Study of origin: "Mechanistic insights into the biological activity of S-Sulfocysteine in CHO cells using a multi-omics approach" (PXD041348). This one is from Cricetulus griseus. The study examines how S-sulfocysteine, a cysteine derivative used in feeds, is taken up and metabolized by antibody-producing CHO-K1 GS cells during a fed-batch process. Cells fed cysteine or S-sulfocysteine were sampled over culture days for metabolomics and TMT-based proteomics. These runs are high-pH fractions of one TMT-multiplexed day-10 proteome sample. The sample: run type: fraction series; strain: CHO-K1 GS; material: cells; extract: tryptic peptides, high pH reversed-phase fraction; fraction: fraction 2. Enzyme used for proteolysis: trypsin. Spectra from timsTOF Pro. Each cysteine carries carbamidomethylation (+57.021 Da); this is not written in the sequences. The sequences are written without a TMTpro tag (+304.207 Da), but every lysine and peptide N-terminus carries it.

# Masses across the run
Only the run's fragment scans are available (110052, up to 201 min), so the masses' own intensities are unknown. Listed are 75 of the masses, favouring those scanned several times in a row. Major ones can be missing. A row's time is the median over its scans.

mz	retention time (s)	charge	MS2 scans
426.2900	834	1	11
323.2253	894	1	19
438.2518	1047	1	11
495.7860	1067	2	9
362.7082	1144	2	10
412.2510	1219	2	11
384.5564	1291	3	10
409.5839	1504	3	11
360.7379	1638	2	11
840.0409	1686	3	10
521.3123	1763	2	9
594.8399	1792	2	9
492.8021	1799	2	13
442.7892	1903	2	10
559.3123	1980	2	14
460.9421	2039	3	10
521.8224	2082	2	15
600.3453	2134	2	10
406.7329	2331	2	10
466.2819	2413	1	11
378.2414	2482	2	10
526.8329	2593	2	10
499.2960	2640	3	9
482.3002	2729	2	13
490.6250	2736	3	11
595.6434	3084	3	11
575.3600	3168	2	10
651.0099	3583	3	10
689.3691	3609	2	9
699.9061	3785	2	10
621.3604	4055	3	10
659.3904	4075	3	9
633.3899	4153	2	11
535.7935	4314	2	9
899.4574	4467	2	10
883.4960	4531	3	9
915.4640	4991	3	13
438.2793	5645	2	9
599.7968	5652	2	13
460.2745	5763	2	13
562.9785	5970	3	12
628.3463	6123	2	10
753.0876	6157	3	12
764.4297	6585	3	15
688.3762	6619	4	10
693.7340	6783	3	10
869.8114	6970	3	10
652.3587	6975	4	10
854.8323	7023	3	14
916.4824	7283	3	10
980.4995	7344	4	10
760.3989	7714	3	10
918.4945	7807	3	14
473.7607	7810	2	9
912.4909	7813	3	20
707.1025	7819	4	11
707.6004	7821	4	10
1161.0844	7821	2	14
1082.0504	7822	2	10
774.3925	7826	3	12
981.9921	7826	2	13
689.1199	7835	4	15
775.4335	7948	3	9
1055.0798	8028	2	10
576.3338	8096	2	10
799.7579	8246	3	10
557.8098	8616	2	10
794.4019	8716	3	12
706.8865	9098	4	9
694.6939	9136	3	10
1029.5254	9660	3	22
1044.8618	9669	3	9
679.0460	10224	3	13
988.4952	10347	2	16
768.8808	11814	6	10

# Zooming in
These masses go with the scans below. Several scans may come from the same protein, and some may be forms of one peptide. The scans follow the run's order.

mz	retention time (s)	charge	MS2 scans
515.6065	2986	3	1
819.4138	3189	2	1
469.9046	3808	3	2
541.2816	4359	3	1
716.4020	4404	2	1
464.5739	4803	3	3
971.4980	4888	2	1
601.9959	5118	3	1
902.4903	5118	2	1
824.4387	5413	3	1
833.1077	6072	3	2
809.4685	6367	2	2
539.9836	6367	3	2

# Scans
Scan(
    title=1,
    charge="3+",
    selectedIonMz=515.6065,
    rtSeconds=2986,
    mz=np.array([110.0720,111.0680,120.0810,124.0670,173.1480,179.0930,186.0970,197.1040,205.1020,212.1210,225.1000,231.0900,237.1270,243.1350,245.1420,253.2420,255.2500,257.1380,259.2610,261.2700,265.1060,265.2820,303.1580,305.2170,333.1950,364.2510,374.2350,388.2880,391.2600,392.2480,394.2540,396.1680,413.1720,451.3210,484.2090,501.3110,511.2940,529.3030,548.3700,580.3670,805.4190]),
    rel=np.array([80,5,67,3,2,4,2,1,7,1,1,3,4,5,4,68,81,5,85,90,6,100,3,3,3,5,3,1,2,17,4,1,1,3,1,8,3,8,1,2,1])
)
Best match: SHFECEK [98%]
Source protein: Tight junction protein 2 (LOC107976993, A0A9J7GVM9)
Fragment ions:
- immonium H, 110.07
- immonium F, 120.08
- intact tag, 305.22
- a1, 364.25
- b1, 392.25
- y1, 451.32
- a2, 501.31
- b2-H2O, 511.29
- b2, 529.30
- y2, 580.37
- b4, 805.42

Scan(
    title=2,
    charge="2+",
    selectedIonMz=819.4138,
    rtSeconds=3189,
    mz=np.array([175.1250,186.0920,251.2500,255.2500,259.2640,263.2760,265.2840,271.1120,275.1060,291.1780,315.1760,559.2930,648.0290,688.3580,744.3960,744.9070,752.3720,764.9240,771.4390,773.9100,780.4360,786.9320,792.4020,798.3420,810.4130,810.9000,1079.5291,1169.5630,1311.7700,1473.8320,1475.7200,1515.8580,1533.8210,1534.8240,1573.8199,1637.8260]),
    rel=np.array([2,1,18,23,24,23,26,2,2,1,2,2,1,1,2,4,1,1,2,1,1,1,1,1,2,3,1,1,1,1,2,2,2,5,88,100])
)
Best match: M[+15.9949]QELQEAQNAR [60%]
Source protein: Tight junction protein 2 (LOC107976993, A0A9J7GVM9), if the peptide is right
Fragment ions:
- y5, 559.29
- p-H2O^2, 810.41
- p-NH3^2, 810.90
- b6, 1079.53
- y10-NH3, 1169.56
- p, 1637.83

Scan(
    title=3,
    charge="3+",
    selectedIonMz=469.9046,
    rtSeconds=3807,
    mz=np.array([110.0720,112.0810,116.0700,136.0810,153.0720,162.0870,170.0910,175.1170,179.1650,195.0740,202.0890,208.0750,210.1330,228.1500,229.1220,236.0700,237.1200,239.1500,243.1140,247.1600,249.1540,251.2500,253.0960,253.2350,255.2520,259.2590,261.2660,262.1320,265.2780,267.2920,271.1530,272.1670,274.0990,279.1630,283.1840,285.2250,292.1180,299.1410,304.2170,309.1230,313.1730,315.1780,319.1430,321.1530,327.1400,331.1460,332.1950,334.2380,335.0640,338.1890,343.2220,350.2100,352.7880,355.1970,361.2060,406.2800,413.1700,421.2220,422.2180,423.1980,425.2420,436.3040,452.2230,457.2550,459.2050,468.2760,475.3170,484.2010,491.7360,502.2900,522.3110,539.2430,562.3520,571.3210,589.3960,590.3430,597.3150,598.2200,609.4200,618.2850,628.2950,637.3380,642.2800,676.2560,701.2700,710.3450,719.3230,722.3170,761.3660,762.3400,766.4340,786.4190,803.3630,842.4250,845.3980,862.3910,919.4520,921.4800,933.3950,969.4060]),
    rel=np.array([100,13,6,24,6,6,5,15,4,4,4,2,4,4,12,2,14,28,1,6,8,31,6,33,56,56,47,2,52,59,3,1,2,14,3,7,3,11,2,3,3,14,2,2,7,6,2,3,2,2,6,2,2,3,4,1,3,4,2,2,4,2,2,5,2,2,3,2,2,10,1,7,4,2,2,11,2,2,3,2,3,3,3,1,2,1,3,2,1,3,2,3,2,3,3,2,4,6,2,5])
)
Best match: GLDHDFM[+15.9949]PR [90%]
Source protein: Tight junction protein 2 (LOC107976993, A0A9J7GVM9)
Fragment ions:
- immonium H, 110.07
- y1, 175.12
- y2, 272.17
- a1, 334.24
- b4-H2O^2, 355.20
- b2, 475.32
- a3, 562.35
- b3, 590.34
- b5, 842.43
- y7, 933.40

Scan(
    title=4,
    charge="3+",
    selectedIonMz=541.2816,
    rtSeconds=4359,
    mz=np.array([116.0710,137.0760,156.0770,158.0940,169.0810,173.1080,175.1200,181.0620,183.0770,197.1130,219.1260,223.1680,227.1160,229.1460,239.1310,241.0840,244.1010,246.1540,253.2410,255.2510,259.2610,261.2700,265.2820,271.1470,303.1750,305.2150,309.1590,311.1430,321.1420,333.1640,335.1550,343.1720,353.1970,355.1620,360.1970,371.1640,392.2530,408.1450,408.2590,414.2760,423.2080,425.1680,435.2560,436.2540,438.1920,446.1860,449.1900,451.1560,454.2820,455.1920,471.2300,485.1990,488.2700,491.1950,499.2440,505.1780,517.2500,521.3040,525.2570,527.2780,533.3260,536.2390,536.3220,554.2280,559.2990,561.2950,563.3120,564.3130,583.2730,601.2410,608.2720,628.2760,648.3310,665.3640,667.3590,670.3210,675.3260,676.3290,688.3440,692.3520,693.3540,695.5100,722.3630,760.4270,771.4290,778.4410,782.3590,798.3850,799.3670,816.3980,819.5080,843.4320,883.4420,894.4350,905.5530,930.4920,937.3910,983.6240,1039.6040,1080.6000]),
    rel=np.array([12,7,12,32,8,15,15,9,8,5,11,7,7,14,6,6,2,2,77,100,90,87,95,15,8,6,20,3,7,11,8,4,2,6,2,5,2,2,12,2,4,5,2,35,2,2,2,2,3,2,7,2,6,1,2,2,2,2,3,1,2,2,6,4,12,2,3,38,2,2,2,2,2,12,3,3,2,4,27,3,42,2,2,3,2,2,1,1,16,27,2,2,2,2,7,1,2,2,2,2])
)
Best match: MQELQEAQNAR [99%]
Source protein: Tight junction protein 2 (LOC107976993, A0A9J7GVM9)
Fragment ions:
- y1-NH3, 158.09
- y1, 175.12
- y2, 246.15
- intact tag, 305.22
- y3-NH3, 343.17
- y3, 360.20
- a1, 408.26
- b1, 436.25
- y4-NH3, 471.23
- a2, 536.32
- y5, 559.30
- b2, 564.31
- a3, 665.36
- y6-H2O, 670.32
- b3-NH3, 676.33
- y6, 688.34
- b3, 693.35
- y7-H2O, 798.39
- y7-NH3, 799.37
- y7, 816.40

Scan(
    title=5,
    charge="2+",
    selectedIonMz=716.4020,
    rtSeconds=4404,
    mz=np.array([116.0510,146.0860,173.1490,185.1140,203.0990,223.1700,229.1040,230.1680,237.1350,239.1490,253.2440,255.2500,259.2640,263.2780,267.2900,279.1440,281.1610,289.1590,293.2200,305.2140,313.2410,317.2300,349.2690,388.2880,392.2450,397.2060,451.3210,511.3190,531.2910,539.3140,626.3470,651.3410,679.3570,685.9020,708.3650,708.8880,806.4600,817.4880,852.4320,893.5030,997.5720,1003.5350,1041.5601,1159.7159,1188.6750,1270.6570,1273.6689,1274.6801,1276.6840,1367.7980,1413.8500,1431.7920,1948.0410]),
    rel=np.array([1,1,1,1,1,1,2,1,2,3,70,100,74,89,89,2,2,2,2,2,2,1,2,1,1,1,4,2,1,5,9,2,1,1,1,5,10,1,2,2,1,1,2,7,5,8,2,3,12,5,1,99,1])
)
Best match: SFSPEEK [90%]
Source protein: Tight junction protein 2 (LOC107976993, A0A9J7GVM9)
Fragment ions:
- intact tag, 305.21
- b1, 392.25
- y1, 451.32
- a2, 511.32
- b2, 539.31
- b3, 626.35
- y4, 806.46
- b5, 852.43
- y5, 893.50
- p, 1431.79

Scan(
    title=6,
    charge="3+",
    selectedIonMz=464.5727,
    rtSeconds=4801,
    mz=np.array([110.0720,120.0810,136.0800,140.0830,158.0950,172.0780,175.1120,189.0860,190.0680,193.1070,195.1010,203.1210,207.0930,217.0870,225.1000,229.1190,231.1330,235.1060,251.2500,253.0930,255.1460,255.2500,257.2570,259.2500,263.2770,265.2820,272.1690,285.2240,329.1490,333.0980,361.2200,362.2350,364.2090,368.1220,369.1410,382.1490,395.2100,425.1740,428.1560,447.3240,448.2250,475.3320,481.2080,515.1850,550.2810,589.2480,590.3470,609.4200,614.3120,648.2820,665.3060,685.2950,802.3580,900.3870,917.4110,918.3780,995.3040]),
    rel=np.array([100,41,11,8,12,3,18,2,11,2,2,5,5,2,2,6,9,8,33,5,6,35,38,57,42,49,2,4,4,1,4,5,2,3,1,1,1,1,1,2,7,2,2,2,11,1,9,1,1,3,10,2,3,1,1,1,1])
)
Compared with scan 3, the neutral mass is about 16.00 Da lighter. Shared peaks include scan 3's b3 and y2. Moved by the same mass: scan 3's y7 to 917.41.
Best match: GLDHDFMPR [99%]
Source protein: Tight junction protein 2 (LOC107976993, A0A9J7GVM9)
Fragment ions:
- immonium H, 110.07
- immonium F, 120.08
- y1-NH3, 158.10
- y2-NH3, 255.15
- y2, 272.17
- b1, 362.24
- b4^2, 364.21
- int(DHD), 368.12
- a2, 447.32
- int(DHDF), 515.19
- y4, 550.28
- b3, 590.35
- y5-NH3, 648.28
- y5, 665.31
- y6, 802.36
- y7, 917.41

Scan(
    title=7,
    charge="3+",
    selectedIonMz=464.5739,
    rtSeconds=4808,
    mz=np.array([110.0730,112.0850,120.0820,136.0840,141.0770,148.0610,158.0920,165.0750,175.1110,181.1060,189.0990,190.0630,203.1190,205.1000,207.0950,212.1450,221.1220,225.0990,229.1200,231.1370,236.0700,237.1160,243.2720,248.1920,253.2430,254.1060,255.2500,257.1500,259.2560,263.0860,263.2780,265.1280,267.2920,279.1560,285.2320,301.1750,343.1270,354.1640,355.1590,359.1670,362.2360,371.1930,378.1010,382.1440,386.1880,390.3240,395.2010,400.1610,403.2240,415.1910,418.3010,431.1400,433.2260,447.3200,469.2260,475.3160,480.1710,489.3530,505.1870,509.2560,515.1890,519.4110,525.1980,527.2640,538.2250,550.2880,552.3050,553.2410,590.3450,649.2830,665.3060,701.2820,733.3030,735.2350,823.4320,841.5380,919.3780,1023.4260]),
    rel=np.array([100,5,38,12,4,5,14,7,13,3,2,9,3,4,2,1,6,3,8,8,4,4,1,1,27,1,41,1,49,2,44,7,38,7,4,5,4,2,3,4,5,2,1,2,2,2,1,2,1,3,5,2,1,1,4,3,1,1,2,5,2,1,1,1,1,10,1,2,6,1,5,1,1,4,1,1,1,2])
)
Same precursor as scan 6 and at about the same time. Recurring here: that scan's b1, b3, y4 and y5.
Best match: GLDHDFMPR [90%]
Source protein: Tight junction protein 2 (LOC107976993, A0A9J7GVM9)
Fragment ions:
- immonium H, 110.07
- immonium R-NH3, 112.09
- immonium F, 120.08
- y1-NH3, 158.09
- b1, 362.24
- y3-NH3, 386.19
- int(HDF), 400.16
- a2, 447.32
- b2, 475.32
- int(DHDF), 515.19
- y4, 550.29
- b3, 590.35
- y5, 665.31

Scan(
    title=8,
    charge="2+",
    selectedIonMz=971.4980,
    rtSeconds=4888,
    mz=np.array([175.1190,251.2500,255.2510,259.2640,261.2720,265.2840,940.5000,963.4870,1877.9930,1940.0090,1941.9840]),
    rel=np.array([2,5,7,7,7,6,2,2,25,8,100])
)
Best match: INGTVTENM[+15.9949]SLTDAR [60%]
Source protein: Tight junction protein 2 (LOC107976993, A0A9J7GVM9), if the peptide is right
Fragment ions:
- y1, 175.12
- p, 1941.98

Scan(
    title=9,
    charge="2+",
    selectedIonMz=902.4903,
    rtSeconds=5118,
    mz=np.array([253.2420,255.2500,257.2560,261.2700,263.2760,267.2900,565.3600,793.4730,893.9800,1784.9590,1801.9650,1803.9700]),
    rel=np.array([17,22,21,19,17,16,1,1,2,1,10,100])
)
Best match: QSGFTADDINK [60%]
Source protein: Heat shock 70 kDa protein 14 (Hspa14, A0A8C2LPY7), if the peptide is right
Fragment ions:
- y2, 565.36
- y4, 793.47
- p-NH3^2, 893.98
- p, 1803.97

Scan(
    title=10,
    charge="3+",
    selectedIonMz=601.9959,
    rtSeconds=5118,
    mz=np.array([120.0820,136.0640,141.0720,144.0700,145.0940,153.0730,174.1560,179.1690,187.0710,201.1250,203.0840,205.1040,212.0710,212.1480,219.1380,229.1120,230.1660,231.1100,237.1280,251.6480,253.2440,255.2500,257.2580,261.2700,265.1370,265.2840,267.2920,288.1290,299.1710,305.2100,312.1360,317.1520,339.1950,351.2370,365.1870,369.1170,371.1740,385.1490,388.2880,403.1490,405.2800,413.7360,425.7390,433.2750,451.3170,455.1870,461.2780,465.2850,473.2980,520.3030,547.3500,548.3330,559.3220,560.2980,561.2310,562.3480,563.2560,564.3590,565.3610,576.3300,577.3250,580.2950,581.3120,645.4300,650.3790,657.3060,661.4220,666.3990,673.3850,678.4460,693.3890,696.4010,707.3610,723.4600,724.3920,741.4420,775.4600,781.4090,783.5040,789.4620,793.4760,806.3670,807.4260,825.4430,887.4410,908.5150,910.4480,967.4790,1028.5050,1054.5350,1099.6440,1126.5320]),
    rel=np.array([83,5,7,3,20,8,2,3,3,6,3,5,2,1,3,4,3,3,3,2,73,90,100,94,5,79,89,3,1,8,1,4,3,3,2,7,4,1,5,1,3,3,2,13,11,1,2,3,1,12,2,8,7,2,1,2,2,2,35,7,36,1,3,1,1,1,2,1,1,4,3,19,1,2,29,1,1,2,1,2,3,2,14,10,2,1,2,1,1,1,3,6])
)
Best match: QSGFTADDINK [99%]
Source protein: Heat shock 70 kDa protein 14 (Hspa14, A0A8C2LPY7)
Fragment ions:
- immonium F, 120.08
- a1, 405.28
- b1, 433.28
- y1, 451.32
- b2, 520.30
- y2-H2O, 547.35
- y2-NH3, 548.33
- b3-H2O, 559.32
- b3-NH3, 560.30
- y2, 565.36
- b3, 577.33
- y3-NH3, 661.42
- y3, 678.45
- a4, 696.40
- b4-NH3, 707.36
- b4, 724.39
- y4-H2O, 775.46
- y4, 793.48
- b5-H2O, 807.43
- b5, 825.44
- b8, 1126.53

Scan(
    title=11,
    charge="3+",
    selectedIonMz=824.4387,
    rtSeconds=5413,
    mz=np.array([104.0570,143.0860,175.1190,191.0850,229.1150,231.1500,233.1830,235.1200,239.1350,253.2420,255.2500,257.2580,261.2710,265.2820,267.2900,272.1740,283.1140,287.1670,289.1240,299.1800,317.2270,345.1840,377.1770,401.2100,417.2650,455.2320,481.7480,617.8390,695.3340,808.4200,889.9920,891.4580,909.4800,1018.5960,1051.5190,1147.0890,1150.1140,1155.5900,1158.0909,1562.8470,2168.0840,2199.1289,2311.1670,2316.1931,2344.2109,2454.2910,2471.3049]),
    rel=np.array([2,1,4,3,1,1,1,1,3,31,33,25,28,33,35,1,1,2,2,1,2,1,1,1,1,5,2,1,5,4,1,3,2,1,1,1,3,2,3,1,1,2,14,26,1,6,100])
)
Best match: SMGDITAASVSEANKEPR [90%]
Source protein: Tight junction protein 2 (LOC107976993, A0A9J7GVM9)
Fragment ions:
- y1, 175.12
- y2, 272.17
- y3, 401.21
- y4^2, 417.27
- y8^2, 617.84
- b4, 695.33
- b5, 808.42
- b6-H2O, 891.46
- y6, 1018.60
- y12, 1562.85
- p, 2471.30

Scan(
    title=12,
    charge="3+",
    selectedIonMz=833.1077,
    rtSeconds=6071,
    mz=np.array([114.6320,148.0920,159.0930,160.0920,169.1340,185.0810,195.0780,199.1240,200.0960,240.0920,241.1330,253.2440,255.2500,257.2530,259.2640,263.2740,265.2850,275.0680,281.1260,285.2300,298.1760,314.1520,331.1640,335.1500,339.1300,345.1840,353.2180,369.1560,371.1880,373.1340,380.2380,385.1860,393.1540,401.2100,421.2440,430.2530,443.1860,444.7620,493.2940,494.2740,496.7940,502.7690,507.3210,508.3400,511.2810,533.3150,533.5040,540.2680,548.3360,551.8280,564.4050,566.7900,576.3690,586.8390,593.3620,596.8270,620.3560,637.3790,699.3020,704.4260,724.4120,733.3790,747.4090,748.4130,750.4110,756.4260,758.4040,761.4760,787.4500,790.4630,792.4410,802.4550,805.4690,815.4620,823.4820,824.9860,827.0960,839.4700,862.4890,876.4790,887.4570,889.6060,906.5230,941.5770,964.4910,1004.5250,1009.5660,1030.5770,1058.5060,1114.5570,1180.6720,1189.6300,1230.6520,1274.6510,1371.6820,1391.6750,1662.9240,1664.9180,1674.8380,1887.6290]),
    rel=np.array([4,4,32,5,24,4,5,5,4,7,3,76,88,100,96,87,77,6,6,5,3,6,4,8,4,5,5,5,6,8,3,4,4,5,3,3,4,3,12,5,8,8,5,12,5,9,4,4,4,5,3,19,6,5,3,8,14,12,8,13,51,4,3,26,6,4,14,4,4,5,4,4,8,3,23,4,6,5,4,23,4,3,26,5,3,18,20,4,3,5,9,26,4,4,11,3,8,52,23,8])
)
Best match: DSIQQQQGEAVWVSEGK [99%]
Source protein: Tight junction protein 2 (LOC107976993, A0A9J7GVM9)
Fragment ions:
- immonium W, 159.09
- int(QQGE), 443.19
- y2, 508.34
- b3, 620.36
- y3, 637.38
- y4, 724.41
- y11^2, 747.41
- b4, 748.41
- y5-H2O, 805.47
- y5, 823.48
- p-H2O^3, 827.10
- b5, 876.48
- b6, 1004.53
- y6, 1009.57
- b8, 1189.63
- b10-H2O, 1371.68
- b12, 1674.84

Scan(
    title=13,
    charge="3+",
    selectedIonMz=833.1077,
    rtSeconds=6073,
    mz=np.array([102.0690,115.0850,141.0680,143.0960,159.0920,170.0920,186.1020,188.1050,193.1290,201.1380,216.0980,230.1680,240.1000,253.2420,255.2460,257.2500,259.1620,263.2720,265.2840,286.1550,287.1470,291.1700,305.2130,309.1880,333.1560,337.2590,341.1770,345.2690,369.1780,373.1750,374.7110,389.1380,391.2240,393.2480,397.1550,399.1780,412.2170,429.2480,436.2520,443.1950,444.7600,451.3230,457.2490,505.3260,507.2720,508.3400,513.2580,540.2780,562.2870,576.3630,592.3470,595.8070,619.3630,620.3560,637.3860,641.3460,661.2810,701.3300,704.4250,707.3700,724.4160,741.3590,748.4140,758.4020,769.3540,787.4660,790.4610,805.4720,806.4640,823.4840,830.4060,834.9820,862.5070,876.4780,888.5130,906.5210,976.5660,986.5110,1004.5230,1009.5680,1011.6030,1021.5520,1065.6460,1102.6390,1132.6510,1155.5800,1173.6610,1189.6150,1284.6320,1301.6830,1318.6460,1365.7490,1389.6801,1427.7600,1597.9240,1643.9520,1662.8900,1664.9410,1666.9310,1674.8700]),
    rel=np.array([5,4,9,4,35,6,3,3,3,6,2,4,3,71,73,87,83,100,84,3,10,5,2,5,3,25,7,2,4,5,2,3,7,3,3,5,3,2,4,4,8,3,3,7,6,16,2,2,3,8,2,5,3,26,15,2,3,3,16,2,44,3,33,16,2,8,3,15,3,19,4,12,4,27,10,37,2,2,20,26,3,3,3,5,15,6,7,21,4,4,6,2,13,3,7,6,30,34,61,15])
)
The same precursor as scan 12 and at about the same time. The peaks in common include that scan's b6, b8, b12, y2, y3, y4, y5 and y6.
Best match: DSIQQQQGEAVWVSEGK [99%]
Source protein: Tight junction protein 2 (LOC107976993, A0A9J7GVM9)
Fragment ions:
- immonium W, 159.09
- intact tag, 305.21
- y1, 451.32
- b2, 507.27
- y2, 508.34
- y3-H2O, 619.36
- b3, 620.36
- y3, 637.39
- y4, 724.42
- b4, 748.41
- y5-H2O, 805.47
- y5-NH3, 806.46
- y5, 823.48
- b5, 876.48
- b6-H2O, 986.51
- b6, 1004.52
- y6, 1009.57
- b8, 1189.62
- b9, 1318.65
- y10, 1365.75
- b10, 1389.68
- b12, 1674.87

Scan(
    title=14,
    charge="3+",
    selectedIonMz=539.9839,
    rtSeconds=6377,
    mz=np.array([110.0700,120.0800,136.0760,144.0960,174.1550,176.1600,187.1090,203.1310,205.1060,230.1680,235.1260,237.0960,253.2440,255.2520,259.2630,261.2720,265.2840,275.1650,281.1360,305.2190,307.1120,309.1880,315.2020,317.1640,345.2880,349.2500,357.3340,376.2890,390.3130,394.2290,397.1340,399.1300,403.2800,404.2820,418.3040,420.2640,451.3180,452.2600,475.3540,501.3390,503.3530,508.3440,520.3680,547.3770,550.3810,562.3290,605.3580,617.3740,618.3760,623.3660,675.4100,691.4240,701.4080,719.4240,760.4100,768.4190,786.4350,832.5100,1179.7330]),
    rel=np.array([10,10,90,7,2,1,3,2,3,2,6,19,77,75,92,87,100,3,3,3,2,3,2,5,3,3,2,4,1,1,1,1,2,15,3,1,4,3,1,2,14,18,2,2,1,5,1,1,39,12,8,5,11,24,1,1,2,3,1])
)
Best match: VVDTLYDGK [99%]
Source protein: Tight junction protein 2 (LOC107976993, A0A9J7GVM9)
Fragment ions:
- immonium Y, 136.08
- a1, 376.29
- b1, 404.28
- y1, 451.32
- a2, 475.35
- b2, 503.35
- y2, 508.34
- y3-H2O, 605.36
- b3, 618.38
- y3, 623.37
- b4-H2O, 701.41
- b4, 719.42
- y4-H2O, 768.42
- y4, 786.44
- b5, 832.51

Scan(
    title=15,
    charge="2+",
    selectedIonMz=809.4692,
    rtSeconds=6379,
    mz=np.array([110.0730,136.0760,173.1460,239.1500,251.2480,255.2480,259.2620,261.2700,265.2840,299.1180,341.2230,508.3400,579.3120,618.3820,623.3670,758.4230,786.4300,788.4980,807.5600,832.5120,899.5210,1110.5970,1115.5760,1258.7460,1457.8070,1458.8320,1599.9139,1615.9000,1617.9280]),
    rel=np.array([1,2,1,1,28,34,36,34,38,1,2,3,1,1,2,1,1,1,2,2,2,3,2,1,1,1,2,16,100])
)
The same neutral mass as scan 14, in a different charge state and at about the same time. Shared peaks include that scan's b3, b5, y2, y3 and y4.
Best match: VVDTLYDGK [90%]
Source protein: Tight junction protein 2 (LOC107976993, A0A9J7GVM9)
Fragment ions:
- immonium Y, 136.08
- y2, 508.34
- b3, 618.38
- y3, 623.37
- y4, 786.43
- b5, 832.51
- y5, 899.52
- b7, 1110.60
- y7, 1115.58
- p, 1617.93

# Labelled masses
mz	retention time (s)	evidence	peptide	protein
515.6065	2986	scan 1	SHFECEK	Tight junction protein 2 (A0A9J7GVM9)
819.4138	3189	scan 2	M[+15.9949]QELQEAQNAR (uncertain)	Tight junction protein 2 (A0A9J7GVM9), if the peptide is right
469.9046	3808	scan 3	GLDHDFM[+15.9949]PR	Tight junction protein 2 (A0A9J7GVM9)
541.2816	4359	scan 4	MQELQEAQNAR	Tight junction protein 2 (A0A9J7GVM9)
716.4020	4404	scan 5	SFSPEEK	Tight junction protein 2 (A0A9J7GVM9)
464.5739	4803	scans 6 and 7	GLDHDFMPR	Tight junction protein 2 (A0A9J7GVM9)
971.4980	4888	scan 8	INGTVTENM[+15.9949]SLTDAR (uncertain)	Tight junction protein 2 (A0A9J7GVM9), if the peptide is right
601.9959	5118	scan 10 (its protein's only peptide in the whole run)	QSGFTADDINK	Hspa14 (rests on one peptide)
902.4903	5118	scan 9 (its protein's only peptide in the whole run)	QSGFTADDINK (uncertain)	Hspa14, if the peptide is right (rests on one peptide)
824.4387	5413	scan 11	SMGDITAASVSEANKEPR	Tight junction protein 2 (A0A9J7GVM9)
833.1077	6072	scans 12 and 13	DSIQQQQGEAVWVSEGK	Tight junction protein 2 (A0A9J7GVM9)
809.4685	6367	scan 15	VVDTLYDGK	Tight junction protein 2 (A0A9J7GVM9)
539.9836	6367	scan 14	VVDTLYDGK	Tight junction protein 2 (A0A9J7GVM9)

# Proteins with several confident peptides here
- Scans 1, 3, 4, 5, 6, 7, 11, 12, 13, 14 and 15: 7 peptides of Tight junction protein 2 (LOC107976993, A0A9J7GVM9). These scans cover residues 221-229, 414-420, 462-479, 612-618, 634-642, 874-890 and 1056-1066 of its 1147 residues. Scans 2 and 8 may belong here too.